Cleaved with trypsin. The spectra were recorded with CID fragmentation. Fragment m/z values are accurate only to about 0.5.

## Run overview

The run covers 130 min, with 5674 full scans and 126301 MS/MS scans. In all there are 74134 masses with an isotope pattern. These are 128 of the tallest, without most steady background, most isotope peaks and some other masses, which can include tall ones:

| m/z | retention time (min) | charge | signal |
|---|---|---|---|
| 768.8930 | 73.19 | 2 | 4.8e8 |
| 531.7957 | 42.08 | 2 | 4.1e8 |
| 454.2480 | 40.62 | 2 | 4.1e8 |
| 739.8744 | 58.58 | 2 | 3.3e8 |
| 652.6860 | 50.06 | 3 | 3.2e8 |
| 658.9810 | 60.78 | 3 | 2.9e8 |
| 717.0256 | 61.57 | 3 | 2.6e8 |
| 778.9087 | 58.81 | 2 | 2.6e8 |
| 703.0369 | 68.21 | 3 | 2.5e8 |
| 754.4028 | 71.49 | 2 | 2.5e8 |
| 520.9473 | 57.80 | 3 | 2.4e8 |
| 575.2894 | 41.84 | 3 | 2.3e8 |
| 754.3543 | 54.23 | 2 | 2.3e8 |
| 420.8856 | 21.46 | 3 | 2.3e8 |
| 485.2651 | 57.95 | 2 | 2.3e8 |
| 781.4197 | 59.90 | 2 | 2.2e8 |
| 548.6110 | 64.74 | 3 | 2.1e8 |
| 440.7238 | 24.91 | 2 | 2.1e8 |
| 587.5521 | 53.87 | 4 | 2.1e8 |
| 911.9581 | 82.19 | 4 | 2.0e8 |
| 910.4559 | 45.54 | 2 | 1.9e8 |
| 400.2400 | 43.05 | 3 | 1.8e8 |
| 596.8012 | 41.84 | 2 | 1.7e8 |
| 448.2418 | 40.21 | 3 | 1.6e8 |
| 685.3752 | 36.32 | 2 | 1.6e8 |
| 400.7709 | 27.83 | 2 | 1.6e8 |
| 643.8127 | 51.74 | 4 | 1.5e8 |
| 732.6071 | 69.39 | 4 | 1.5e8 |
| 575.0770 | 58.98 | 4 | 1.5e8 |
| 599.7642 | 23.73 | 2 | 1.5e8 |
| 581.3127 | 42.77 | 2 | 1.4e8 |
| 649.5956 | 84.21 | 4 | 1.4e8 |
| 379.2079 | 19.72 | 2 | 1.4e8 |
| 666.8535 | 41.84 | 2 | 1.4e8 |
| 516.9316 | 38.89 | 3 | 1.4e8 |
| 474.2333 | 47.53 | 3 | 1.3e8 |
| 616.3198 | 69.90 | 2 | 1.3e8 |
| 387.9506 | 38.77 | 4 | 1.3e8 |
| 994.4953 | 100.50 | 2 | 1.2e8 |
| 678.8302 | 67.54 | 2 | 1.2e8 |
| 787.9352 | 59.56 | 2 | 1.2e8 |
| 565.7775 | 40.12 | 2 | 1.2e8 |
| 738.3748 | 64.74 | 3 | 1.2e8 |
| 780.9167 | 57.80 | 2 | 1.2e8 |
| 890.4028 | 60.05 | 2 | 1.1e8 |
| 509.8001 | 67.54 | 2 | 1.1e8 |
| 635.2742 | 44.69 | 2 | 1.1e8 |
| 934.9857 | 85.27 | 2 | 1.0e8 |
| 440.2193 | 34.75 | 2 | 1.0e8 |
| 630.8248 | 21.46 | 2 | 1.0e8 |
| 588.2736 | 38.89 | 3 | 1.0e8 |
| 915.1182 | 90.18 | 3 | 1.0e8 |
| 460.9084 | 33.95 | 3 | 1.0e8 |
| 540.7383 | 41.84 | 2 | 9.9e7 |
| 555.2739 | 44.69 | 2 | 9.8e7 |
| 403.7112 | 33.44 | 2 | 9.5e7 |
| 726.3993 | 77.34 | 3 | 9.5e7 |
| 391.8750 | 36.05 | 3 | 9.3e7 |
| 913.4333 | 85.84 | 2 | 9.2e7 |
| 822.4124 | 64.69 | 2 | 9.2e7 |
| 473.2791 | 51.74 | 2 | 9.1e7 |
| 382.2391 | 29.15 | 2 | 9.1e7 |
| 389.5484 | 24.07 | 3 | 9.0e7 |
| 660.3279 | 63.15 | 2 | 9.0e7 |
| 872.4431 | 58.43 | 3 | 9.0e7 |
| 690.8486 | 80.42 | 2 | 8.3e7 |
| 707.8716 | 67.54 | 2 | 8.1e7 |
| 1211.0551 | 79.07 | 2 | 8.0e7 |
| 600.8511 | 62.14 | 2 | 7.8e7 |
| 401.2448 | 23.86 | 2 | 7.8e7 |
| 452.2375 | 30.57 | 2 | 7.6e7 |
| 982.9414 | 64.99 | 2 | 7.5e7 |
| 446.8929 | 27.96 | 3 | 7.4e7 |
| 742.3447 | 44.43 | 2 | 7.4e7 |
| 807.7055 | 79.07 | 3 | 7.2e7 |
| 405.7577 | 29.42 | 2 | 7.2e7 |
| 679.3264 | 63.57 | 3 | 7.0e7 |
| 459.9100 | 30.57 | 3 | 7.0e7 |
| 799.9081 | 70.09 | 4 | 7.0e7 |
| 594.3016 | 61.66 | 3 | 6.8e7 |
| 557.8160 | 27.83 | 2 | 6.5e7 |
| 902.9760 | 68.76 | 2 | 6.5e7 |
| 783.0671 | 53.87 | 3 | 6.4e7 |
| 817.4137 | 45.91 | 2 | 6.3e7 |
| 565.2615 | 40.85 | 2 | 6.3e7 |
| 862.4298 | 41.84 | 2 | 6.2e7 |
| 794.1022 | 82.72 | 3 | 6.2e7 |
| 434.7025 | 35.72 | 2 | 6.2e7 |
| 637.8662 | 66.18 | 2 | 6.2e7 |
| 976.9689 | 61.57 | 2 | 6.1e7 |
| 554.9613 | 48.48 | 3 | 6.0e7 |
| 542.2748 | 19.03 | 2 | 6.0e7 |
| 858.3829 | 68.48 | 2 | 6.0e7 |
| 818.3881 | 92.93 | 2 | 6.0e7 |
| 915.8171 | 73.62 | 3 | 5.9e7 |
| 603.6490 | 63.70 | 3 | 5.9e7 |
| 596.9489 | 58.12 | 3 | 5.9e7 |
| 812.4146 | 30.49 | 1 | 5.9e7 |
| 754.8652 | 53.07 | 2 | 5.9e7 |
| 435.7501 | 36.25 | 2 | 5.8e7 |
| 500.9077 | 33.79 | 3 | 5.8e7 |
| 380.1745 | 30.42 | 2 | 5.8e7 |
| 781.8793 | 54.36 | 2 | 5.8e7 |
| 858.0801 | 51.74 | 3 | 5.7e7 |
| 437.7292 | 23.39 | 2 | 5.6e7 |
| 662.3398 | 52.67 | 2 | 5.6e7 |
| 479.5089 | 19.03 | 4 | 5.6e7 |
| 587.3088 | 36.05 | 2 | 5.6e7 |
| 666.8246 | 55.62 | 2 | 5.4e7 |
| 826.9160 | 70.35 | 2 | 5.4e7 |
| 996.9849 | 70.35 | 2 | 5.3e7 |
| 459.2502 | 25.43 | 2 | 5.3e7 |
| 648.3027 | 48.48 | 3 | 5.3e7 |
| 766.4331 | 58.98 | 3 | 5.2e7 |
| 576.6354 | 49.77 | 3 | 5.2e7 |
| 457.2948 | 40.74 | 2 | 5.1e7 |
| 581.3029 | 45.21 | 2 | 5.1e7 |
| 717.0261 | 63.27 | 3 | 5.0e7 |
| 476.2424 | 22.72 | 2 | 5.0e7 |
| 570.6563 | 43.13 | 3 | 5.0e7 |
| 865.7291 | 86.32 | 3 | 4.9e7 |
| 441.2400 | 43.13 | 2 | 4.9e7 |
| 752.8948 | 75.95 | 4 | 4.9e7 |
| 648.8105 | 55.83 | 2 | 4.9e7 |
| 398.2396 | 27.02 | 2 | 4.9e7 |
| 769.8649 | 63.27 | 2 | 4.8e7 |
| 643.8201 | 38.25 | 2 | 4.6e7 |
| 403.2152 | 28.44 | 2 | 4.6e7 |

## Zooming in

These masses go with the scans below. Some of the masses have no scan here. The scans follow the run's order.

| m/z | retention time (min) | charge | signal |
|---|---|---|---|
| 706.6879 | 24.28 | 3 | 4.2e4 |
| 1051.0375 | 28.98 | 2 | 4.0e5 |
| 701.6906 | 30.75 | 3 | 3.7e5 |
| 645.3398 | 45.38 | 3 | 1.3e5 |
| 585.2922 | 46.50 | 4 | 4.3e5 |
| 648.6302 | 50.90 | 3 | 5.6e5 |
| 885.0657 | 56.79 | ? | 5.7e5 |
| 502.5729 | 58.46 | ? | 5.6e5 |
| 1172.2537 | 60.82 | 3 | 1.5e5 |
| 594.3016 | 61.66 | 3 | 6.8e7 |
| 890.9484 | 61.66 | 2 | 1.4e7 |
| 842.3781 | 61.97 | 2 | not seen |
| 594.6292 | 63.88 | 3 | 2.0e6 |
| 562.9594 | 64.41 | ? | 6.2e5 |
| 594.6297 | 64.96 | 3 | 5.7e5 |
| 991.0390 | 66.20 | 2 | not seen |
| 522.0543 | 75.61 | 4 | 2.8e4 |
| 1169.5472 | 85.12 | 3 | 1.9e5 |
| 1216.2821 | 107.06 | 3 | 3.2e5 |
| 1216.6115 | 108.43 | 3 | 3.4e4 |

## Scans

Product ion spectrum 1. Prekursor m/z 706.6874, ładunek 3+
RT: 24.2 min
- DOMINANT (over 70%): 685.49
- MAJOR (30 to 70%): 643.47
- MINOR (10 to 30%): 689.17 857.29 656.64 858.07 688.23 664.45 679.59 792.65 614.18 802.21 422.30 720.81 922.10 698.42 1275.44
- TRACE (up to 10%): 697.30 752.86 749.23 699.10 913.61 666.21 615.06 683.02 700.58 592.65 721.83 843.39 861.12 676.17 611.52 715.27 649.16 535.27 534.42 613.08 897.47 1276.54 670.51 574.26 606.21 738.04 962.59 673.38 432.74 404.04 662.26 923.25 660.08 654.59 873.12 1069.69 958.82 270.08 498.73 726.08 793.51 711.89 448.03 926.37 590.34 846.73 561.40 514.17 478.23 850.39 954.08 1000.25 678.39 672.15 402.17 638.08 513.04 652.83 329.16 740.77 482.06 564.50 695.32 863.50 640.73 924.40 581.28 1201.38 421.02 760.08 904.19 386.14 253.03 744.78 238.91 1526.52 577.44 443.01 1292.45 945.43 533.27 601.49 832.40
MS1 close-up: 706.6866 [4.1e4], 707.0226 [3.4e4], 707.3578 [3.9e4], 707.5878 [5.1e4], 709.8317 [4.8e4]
Marked peaks: 404.04: y3 | 614.18: y5 | 715.27: y6 | 843.39: y7 | 422.30: y7(2+) | 270.08: b2 | 513.04: b4 | 660.08: b5 | 802.21: b7 | 1275.44: b11 | 752.86: b13(2+) | 922.10: b16(2+) | 697.30: y6-H2O | 685.49: y12-H2O(2+) | 720.81: y13-H2O(2+) | 253.03: b2-NH3 | 792.65: b14-H2O(2+) or b14-NH3(2+) | 1276.54: b11 isotope
Call: IRDQM[Oxidation]AATEQDKTPLQQ[Deamidated]K (moderate, 65%); IRDQM[Oxidation]AATEQDKTPLQ[Deamidated]QK (very weak, 30%)
The site of the modification is ambiguous.

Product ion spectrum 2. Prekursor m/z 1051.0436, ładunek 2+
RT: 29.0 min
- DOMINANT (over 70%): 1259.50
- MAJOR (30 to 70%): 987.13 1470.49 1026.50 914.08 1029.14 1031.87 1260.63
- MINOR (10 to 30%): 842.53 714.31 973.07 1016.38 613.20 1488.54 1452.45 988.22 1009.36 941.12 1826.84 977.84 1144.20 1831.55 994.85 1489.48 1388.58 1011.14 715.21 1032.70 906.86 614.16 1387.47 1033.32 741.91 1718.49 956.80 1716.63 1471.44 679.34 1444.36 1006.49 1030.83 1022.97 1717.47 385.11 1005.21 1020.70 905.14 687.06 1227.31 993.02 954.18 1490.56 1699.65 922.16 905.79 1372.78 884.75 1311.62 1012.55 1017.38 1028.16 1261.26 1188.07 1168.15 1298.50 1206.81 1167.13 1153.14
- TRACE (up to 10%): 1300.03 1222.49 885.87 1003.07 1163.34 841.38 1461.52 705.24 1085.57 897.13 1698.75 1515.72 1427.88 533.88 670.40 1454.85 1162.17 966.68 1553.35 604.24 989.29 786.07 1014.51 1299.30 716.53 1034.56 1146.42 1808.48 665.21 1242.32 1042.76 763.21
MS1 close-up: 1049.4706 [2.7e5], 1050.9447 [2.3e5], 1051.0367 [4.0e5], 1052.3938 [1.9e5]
Marked peaks: 613.20: y5 | 714.31: y6 | 842.53: y7 | 1085.57: y9 | 1716.63: y15 | 385.11: b3 | 1016.38: b9 | 1259.50: b11 | 1387.47: b12 | 1488.54: b13 | 1698.75: b15 | 1826.84: b16 | 914.08: b16(2+) | 1242.32: b11-NH3 | 1470.49: b13-H2O | 1042.76: prec-NH3(2+) | 1017.38: b9 isotope | 1260.63: b11 isotope | 1471.44: b13-H2O isotope | 1489.48: b13 isotope | 1717.47: y15 isotope
Call: IRDQMAATEQDKTPLQQK (very strong, 99%)

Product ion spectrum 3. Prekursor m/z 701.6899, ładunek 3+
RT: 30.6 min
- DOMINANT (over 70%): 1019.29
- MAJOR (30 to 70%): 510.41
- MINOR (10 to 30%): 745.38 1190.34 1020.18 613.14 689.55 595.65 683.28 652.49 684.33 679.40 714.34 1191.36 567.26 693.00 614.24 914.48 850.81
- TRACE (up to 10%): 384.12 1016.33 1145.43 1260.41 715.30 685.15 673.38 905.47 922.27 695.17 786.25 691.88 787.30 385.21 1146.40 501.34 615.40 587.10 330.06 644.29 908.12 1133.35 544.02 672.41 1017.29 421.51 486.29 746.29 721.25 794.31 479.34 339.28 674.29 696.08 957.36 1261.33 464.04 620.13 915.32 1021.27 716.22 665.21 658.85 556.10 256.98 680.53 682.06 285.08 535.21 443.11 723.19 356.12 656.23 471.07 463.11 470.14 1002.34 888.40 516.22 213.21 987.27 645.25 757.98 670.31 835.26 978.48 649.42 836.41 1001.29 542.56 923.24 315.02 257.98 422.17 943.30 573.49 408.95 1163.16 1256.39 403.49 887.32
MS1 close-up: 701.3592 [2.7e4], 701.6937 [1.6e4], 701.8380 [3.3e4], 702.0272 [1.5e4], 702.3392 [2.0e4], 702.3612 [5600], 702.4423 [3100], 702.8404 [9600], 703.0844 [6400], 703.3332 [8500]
Marked peaks: 516.22: y4 | 613.14: y5 | 714.34: y6 | 957.36: y8 | 658.85: y11(2+) | 644.29: b5 | 786.25: b7 | 887.32: b8 | 1016.33: b9 | 1145.43: b10 | 1260.41: b11 | 745.38: b13(2+) | 914.48: b16(2+) | 978.48: b17(2+) | 905.47: b16-H2O(2+) | 567.26: b15(3+) or y15-H2O(3+) | 614.24: y5 isotope | 645.25: b5 isotope | 1017.29: b9 isotope | 1146.40: b10 isotope | 1261.33: b11 isotope
Call: IRDQMAATEQ[Deamidated]DKTPLQQK selected as M+1 (strong, 90%)

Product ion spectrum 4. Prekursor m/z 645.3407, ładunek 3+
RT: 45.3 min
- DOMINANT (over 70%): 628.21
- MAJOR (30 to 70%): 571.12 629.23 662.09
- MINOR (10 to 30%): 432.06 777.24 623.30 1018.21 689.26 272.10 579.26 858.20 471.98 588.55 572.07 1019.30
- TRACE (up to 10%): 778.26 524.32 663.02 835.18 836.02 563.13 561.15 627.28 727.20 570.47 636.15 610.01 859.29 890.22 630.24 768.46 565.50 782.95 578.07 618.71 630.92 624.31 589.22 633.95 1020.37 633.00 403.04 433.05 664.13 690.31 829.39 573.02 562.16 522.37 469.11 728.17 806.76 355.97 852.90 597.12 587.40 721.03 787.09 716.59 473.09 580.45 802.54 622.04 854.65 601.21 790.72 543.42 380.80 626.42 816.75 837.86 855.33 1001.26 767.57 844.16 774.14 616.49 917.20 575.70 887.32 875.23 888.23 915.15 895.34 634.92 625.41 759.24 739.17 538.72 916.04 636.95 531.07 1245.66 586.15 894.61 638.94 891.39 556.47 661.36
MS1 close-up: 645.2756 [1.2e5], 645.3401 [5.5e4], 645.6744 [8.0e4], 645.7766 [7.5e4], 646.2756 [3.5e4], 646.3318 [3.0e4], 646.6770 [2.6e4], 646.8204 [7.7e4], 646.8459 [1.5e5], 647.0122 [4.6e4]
Marked peaks: 777.24: y7 | 623.30: y11(2+) | 561.15: b5 | 689.26: b6 | 628.21: b11(2+) | 837.86: b15(2+) | 759.24: y7-H2O | 579.26: b10(2+) or y5 | 690.31: b6 isotope | 778.26: y7 isotope
Call: RYAGLKPEELPTCESLK (very strong, 98%)

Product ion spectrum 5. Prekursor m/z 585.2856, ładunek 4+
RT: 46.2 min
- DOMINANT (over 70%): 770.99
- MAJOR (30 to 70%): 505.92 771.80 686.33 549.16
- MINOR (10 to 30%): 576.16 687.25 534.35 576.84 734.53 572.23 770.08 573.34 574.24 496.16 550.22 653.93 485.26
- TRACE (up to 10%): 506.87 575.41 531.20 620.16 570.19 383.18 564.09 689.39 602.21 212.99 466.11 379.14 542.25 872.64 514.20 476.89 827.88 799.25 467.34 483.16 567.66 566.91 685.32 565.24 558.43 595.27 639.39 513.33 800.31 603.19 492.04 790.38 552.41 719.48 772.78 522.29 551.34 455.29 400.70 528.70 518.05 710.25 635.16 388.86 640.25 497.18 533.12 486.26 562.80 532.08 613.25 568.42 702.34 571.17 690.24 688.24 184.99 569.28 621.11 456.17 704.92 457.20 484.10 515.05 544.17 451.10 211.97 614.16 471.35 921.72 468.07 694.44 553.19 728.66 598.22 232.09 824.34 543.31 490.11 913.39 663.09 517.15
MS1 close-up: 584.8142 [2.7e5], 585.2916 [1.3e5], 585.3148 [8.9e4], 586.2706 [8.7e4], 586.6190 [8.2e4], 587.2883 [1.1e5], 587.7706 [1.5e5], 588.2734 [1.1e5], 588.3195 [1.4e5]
Marked peaks: 383.18: y3 | 496.16: y4 | 595.27: y5 | 824.34: y7 | 534.35: y9(2+) | 770.08: y13(2+) | 734.53: y18(3+) | 485.26: b4 | 531.20: b8(2+) | 505.92: b12(3+) | 486.26: b4 isotope | 497.18: y4 isotope
Call: HPLHEWTC[Carbamidomethyl]LPDQNDVIHAR (very strong, 99%)

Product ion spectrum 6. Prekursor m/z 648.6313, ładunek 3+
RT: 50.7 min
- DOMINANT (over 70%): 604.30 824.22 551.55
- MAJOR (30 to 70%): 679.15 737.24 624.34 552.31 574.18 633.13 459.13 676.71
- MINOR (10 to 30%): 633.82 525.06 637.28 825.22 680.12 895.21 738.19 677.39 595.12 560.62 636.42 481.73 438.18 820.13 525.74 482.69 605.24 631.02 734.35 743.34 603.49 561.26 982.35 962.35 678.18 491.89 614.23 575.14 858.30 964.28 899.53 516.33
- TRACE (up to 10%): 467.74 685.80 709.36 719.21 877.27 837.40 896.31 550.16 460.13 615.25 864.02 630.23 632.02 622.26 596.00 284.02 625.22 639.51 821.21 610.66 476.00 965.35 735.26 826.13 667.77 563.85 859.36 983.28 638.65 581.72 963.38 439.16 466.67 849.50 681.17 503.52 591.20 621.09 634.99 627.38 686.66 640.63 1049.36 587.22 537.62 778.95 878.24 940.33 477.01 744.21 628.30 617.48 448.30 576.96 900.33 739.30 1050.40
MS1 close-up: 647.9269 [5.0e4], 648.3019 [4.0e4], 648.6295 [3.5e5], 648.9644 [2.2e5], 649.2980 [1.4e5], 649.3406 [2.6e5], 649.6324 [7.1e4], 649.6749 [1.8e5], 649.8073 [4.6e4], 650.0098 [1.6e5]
Marked peaks: 459.13: y5 | 574.18: y6 | 737.24: y7 | 824.22: y8 | 895.21: y9 | 982.35: y10 | 491.89: y10(2+) | 633.13: y12(2+) | 550.16: b5 | 679.15: b6 | 962.35: b8 | 481.73: b8(2+) | 1049.36: b9 | 525.06: b9(2+) | 560.62: b10(2+) | 604.30: b11(2+) | 685.80: b12(2+) | 743.34: b13(2+) | 820.13: b15(2+) | 864.02: b16(2+) | 899.53: b17(2+) | 719.21: y7-H2O | 624.34: y12-H2O(2+) | 595.12: b11-H2O(2+) | 676.71: b12-H2O(2+) | 734.35: b13-H2O(2+) | 460.13: y5 isotope | 575.14: y6 isotope | 680.12: b6 isotope | 738.19: y7 isotope | 825.22: y8 isotope | 896.31: y9 isotope | 963.38: b8 isotope | 983.28: y10 isotope
Call: HDPSLQ[Deamidated]PWSASYDPGSAK (moderate, 80%)

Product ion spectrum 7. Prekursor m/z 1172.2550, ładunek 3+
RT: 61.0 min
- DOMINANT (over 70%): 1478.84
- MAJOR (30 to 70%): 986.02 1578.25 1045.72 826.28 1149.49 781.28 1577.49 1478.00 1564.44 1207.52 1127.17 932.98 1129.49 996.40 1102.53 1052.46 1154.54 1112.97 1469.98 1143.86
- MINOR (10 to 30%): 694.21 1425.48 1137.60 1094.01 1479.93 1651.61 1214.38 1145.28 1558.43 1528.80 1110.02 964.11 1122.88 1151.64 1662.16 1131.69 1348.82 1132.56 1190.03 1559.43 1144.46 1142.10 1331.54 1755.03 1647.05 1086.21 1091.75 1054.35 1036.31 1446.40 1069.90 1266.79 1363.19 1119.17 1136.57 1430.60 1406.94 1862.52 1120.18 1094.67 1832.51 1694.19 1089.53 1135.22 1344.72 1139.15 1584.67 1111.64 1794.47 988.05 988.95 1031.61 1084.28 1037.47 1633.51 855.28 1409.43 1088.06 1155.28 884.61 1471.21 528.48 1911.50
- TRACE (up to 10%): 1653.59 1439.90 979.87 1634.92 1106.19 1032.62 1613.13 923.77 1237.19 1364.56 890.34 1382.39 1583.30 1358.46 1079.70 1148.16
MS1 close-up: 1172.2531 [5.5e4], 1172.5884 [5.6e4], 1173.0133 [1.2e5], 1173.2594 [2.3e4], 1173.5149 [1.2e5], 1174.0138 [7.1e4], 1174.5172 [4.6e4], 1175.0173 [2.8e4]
Marked peaks: 884.61: y7 | 1045.72: y19(2+) | 1110.02: y20(2+) | 1430.60: y27(2+) | 1478.84: y28(2+) | 1578.25: y30(2+) | 1052.46: y30(3+) | 1086.21: y31(3+) | 1266.79: b26(2+) | 826.28: b17(2+) or y23(3+) | 1651.61: b17 or y15
Call: TASTPTPPQTGGSLEPQ[Deamidated]PN[Deamidated]GESPQVAVIIRPDDR (very weak, 35%); TASTPTPPQTGGSLEPQPN[Deamidated]GESPQ[Deamidated]VAVIIRPDDR (very weak, 5%)
The site of the modification is ambiguous.

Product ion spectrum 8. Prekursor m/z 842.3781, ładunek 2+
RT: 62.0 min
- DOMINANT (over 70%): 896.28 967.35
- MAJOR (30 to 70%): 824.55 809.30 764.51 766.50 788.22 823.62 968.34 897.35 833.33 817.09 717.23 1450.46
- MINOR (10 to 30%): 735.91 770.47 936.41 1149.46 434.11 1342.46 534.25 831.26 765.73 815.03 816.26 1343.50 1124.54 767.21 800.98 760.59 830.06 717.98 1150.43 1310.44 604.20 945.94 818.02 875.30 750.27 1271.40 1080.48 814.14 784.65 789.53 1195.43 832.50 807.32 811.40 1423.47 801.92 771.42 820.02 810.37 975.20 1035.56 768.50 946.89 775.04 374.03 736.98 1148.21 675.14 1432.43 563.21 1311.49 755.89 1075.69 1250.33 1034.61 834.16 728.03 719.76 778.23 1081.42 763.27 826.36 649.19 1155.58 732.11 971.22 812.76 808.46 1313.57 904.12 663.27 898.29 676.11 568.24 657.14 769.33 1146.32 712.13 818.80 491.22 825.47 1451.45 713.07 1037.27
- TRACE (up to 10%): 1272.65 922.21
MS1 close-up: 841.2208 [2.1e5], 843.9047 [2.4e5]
Marked peaks: 434.11: y4 | 563.21: y5 | 809.30: y7 | 896.28: y8 | 967.35: y9 | 1080.48: y10 | 1195.43: y11 | 1310.44: y12 | 1423.47: y13 | 374.03: b3 | 604.20: b5 | 717.23: b6 | 788.22: b7 | 875.30: b8 | 1250.33: b11 | 1450.46: b13 | 833.33: prec-H2O(2+) | 810.37: y7 isotope | 897.35: y8 isotope | 968.34: y9 isotope | 1081.42: y10 isotope | 1311.49: y12 isotope | 1451.45: b13 isotope
Call: MEIN[Deamidated]DLASN[Deamidated]METVSK (very strong, 98%)

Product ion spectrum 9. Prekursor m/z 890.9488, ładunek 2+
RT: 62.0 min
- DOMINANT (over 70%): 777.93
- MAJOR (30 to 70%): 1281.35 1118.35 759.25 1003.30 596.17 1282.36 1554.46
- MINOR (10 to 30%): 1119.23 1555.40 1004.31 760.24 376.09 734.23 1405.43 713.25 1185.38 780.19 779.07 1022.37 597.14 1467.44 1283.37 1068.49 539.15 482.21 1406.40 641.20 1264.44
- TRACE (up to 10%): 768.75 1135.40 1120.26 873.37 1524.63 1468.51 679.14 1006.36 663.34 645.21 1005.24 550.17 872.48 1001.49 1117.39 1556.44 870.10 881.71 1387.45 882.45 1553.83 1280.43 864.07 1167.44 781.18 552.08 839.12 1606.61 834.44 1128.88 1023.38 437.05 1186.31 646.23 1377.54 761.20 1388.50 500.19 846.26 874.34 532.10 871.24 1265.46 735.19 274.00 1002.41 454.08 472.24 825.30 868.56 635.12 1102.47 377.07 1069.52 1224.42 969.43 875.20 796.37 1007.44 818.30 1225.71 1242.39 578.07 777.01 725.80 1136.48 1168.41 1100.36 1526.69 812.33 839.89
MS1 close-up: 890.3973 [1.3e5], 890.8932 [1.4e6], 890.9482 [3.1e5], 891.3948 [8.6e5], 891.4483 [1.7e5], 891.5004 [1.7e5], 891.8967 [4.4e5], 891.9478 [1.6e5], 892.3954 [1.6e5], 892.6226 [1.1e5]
Marked peaks: 578.07: y4 | 679.14: y5 | 780.19: y6 | 1006.36: y8 | 1135.40: y9 | 1264.44: y10 | 1377.54: y11 | 1524.63: y12 | 1001.49: b8 | 1102.47: b9 | 500.19: b4-NH3 | 376.09: a3 | 781.18: y6 isotope | 1002.41: b8 isotope | 1007.44: y8 isotope | 1136.48: y9 isotope | 1265.46: y10 isotope
Call: KQFLEELLTTQC[Carbamidomethyl]DR (strong, 95%)

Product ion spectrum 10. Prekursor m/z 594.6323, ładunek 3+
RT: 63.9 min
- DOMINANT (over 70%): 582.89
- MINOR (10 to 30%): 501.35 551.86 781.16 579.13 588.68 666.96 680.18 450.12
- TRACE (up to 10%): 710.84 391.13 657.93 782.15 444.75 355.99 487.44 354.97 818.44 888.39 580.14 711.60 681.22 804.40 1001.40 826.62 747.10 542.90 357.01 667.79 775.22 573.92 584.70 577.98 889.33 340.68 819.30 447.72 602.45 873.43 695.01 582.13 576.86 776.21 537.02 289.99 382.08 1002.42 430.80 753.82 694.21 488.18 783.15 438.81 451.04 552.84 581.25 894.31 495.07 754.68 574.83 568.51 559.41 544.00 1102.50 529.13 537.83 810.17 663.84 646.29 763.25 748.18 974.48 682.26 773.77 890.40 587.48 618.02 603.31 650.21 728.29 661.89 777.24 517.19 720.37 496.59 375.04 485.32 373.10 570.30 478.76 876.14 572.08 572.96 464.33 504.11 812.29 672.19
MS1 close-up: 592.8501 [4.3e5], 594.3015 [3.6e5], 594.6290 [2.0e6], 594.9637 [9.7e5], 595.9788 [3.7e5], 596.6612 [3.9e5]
Marked peaks: 450.12: y3 | 579.13: y4 | 680.18: y5 | 340.68: y5(2+) | 781.16: y6 | 391.13: y6(2+) | 447.72: y7(2+) | 888.39: b7 | 444.75: b7(2+) | 1001.40: b8 | 501.35: b8(2+) | 551.86: b9(2+) | 602.45: b10(2+) | 666.96: b11(2+) | 804.40: b13(2+) | 588.68: prec-H2O(3+) | 451.04: y3 isotope | 580.14: y4 isotope | 681.22: y5 isotope | 782.15: y6 isotope | 889.33: b7 isotope | 1002.42: b8 isotope
Call: KQFLEELLTTQ[Deamidated]C[Carbamidomethyl]DR (strong, 90%)

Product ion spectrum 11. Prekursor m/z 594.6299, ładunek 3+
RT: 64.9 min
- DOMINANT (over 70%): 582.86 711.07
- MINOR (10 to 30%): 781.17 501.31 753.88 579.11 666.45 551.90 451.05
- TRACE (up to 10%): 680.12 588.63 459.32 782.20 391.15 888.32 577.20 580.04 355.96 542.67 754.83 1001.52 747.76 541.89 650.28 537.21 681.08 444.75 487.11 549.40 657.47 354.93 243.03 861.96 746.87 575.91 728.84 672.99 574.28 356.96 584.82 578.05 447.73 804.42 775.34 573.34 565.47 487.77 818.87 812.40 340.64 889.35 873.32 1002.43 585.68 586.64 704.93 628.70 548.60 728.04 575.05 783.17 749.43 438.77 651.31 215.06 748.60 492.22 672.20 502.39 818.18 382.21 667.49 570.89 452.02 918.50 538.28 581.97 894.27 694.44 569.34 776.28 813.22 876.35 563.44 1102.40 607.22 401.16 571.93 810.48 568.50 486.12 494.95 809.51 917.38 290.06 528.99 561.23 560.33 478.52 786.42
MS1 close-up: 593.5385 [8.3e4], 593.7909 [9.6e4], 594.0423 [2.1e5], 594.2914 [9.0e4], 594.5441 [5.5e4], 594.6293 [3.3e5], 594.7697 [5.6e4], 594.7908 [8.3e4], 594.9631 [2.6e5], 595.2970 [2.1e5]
The same precursor as scan 10. Recurring here: scan 10's b7, b8, b8(2+), b9(2+), y4, y5 and y6.
Marked peaks: 290.06: y2 | 579.11: y4 | 680.12: y5 | 781.17: y6 | 894.27: y7 | 775.34: b6 | 888.32: b7 | 1001.52: b8 | 501.31: b8(2+) | 1102.40: b9 | 551.90: b9(2+) | 666.45: b11(2+) | 588.63: prec-H2O(3+) | 580.04: y4 isotope | 681.08: y5 isotope | 776.28: b6 isotope | 782.20: y6 isotope | 889.35: b7 isotope | 1002.43: b8 isotope
Call: KQFLEELLTTQ[Deamidated]C[Carbamidomethyl]DR (moderate, 80%)

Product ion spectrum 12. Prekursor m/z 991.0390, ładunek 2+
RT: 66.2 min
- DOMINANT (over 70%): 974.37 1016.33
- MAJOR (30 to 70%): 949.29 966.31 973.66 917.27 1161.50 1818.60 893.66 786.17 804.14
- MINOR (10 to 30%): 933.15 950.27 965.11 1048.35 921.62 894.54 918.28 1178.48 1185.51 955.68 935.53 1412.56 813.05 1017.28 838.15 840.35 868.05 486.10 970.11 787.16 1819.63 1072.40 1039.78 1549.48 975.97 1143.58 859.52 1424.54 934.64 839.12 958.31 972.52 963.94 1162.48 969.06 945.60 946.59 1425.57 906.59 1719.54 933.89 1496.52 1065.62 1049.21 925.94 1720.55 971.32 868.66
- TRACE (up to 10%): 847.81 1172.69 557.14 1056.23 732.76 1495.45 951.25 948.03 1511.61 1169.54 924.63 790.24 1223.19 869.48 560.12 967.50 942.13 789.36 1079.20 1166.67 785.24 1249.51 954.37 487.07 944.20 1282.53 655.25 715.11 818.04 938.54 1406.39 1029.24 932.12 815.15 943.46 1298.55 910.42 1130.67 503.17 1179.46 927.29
Marked peaks: 486.10: y4 | 557.14: y5 | 815.15: y7 | 1072.40: y9 | 1185.51: y10 | 1298.55: y11 | 1412.56: y12 | 1511.61: y13 | 813.05: y14(2+) | 1166.67: b10 | 927.29: y8-NH3 | 804.14: y14-H2O(2+) | 655.25: a6
Call: DQLIVNLLKEEQ[Deamidated]APQNK (moderate, 80%)

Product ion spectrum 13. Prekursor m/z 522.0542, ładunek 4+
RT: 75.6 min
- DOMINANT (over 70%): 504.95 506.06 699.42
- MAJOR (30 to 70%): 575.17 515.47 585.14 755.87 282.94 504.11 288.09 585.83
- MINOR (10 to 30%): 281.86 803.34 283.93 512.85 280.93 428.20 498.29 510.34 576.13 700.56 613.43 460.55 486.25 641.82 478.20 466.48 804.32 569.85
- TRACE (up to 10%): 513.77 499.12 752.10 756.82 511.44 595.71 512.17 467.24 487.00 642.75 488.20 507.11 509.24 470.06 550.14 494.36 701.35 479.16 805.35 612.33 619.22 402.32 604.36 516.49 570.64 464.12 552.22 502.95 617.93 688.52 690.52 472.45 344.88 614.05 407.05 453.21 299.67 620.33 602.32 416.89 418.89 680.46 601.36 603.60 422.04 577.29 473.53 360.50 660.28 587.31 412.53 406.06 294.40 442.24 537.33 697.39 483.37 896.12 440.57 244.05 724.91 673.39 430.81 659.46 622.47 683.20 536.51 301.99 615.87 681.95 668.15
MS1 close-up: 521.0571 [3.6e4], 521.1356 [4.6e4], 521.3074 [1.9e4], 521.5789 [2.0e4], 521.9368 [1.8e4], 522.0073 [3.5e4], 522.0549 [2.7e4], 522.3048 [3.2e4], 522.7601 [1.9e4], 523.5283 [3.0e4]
Marked peaks: 478.20: y4 | 575.17: y5 | 288.09: y5(2+) | 688.52: y6 | 803.34: y7 | 515.47: y9(2+) | 752.10: y13(2+) | 585.14: b10(2+) | 641.82: b11(2+) | 699.42: b12(2+) | 755.87: b13(2+) | 576.13: y5 isotope | 804.32: y7 isotope
Call: RELALTEKDIIDLPALFK (very strong, 99%)

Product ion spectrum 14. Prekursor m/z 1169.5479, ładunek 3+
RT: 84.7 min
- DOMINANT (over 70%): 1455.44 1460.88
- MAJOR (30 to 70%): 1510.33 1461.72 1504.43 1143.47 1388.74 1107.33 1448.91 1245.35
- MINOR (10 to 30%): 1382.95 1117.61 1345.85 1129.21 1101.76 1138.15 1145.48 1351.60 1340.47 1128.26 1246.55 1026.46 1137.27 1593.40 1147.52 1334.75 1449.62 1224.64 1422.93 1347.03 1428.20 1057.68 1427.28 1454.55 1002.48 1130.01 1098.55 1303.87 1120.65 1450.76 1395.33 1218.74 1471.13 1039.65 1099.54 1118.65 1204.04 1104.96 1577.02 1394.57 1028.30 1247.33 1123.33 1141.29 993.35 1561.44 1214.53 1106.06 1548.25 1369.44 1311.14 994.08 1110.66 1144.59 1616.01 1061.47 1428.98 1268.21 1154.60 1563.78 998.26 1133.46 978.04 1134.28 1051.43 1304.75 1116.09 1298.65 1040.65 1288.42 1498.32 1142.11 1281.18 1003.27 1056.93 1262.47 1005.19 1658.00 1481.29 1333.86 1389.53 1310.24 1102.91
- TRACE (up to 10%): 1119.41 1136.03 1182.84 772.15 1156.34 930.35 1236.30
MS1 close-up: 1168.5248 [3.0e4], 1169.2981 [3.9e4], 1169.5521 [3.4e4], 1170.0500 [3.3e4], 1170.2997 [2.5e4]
Marked peaks: 1057.68: y9 | 1303.87: y11 | 1334.75: y28(2+) | 1448.91: y30(2+) | 1051.43: b23(2+) | 1039.65: y20(2+) or y9-H2O | 1304.75: y11 isotope
Call: YSQDDNDGGSSSSGASSVAGSQGTVFKDSPLRTLK selected as M+1 (very weak, 30%); YSQDDN[Deamidated]DGGSSSSGASSVAGSQGTVFKDSPLRTLK (very weak, 5%)
The extra dalton could be deamidation or an isotope peak.

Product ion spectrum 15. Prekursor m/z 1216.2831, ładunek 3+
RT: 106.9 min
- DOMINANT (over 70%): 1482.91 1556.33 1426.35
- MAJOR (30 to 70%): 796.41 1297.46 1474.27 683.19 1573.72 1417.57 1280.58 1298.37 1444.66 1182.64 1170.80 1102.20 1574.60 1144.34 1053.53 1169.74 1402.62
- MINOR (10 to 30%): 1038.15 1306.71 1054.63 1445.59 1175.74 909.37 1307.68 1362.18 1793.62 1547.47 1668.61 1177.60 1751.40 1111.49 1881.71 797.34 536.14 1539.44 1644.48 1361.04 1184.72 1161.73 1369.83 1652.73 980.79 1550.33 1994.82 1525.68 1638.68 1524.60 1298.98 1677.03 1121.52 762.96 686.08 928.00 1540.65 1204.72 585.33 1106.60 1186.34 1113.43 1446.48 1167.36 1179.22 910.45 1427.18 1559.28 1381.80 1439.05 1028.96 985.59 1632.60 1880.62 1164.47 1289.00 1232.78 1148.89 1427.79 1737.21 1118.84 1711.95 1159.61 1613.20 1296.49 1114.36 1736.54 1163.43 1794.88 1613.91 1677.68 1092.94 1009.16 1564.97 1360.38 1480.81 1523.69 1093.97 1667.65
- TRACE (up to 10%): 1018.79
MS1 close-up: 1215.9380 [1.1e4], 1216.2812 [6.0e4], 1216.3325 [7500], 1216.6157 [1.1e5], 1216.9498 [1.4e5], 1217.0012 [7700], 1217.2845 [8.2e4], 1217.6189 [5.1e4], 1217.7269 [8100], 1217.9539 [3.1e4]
Marked peaks: 536.14: y4 | 683.19: y5 | 796.41: y6 | 909.37: y7 | 1053.53: y9 | 1182.64: y10 | 1444.66: y12 | 1573.72: y13 | 1793.62: y15 | 1880.62: y16 | 1994.82: y17 | 1111.49: y19(2+) | 1417.57: y25(2+) | 1113.43: b11 | 1184.72: b12 | 1652.73: b16 | 928.00: b18(2+) | 1102.20: b21(2+) | 1369.83: b26(2+) | 1426.35: b27(2+) | 1482.91: b28(2+) | 1556.33: b29(2+) | 1613.20: b30(2+) | 1677.68: b31(2+) | 1164.47: y10-H2O | 1175.74: y20(2+) or b22(2+) | 1280.58: b13-NH3 or y11-NH3 | 1297.46: y11 or b24(2+) | 797.34: y6 isotope | 910.45: y7 isotope | 1114.36: b11 isotope | 1445.59: y12 isotope | 1574.60: y13 isotope
Call: KPPTFGDASVIALELLNSGYEFDEGSIIFNQFK (very strong, 99%)

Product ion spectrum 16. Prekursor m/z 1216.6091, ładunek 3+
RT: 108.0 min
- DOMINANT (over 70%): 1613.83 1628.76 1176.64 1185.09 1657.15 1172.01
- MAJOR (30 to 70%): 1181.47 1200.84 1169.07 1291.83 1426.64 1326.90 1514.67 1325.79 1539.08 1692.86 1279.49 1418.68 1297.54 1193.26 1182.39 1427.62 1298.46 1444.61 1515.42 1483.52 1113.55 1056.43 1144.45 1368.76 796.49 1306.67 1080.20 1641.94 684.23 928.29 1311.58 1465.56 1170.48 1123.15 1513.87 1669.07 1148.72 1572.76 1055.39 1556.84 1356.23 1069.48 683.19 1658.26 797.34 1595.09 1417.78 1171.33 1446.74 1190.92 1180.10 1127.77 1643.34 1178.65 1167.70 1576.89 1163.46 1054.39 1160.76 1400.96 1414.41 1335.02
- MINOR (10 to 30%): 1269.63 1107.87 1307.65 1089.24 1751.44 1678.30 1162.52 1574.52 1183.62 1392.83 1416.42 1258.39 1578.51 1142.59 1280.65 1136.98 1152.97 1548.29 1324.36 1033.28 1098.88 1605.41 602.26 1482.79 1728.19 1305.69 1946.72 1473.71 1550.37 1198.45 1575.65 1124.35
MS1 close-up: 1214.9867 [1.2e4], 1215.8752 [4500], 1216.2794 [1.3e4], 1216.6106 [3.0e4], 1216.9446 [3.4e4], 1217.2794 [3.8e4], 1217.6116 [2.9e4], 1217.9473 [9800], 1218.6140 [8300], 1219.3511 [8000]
Relative to scan 15, the neutral mass is about 0.98 Da heavier. Shared peaks include that scan's b11, b28(2+) and y25(2+).
Marked peaks: 684.23: y5 | 1054.39: y9 | 1574.52: y13 | 1055.39: y18(2+) | 1324.36: y23(2+) | 1417.78: y25(2+) | 1539.08: y28(2+) | 1113.55: b11 | 1426.64: b14 | 1482.79: b28(2+) | 1613.83: b30(2+) | 1678.30: b31(2+) | 1473.71: b28-H2O(2+) | 1269.63: a13 | 1297.54: b13 or b24(2+) | 1751.44: b32(2+) or y32-H2O(2+) | 1427.62: b14 isotope | 1575.65: y13 isotope
Call: KPPTFGDASVIALELLNSGYEFDEGSIIFN[Deamidated]QFK (weak, 60%); KPPTFGDASVIALELLNSGYEFDEGSIIFNQ[Deamidated]FK (very weak, 20%); KPPTFGDASVIALELLN[Deamidated]SGYEFDEGSIIFNQFK (very weak, 10%)
The site of the modification is ambiguous.

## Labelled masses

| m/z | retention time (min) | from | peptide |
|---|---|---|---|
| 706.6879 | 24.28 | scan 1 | IRDQM[Oxidation]AATEQDKTPLQQ[Deamidated]K (site uncertain) |
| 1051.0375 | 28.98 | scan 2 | IRDQMAATEQDKTPLQQK |
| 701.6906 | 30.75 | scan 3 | IRDQMAATEQ[Deamidated]DKTPLQQK selected as M+1 |
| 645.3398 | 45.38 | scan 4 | RYAGLKPEELPTCESLK |
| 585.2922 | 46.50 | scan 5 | HPLHEWTC[Carbamidomethyl]LPDQNDVIHAR |
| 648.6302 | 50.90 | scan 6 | HDPSLQ[Deamidated]PWSASYDPGSAK (uncertain) |
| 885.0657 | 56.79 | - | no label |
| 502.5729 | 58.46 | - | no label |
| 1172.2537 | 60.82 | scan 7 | TASTPTPPQTGGSLEPQ[Deamidated]PN[Deamidated]GESPQVAVIIRPDDR (only a guess) |
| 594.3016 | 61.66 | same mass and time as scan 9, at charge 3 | KQFLEELLTTQC[Carbamidomethyl]DR |
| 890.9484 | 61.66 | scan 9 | KQFLEELLTTQC[Carbamidomethyl]DR |
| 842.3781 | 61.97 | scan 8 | MEIN[Deamidated]DLASN[Deamidated]METVSK |
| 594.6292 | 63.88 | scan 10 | KQFLEELLTTQ[Deamidated]C[Carbamidomethyl]DR |
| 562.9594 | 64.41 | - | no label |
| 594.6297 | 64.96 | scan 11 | KQFLEELLTTQ[Deamidated]C[Carbamidomethyl]DR (uncertain) |
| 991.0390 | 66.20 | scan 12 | DQLIVNLLKEEQ[Deamidated]APQNK (uncertain) |
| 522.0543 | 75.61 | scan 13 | RELALTEKDIIDLPALFK |
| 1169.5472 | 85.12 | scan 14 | YSQDDNDGGSSSSGASSVAGSQGTVFKDSPLRTLK selected as M+1 (only a guess) |
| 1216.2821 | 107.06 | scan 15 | KPPTFGDASVIALELLNSGYEFDEGSIIFNQFK |
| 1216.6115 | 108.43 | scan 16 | KPPTFGDASVIALELLNSGYEFDEGSIIFN[Deamidated]QFK (site uncertain) |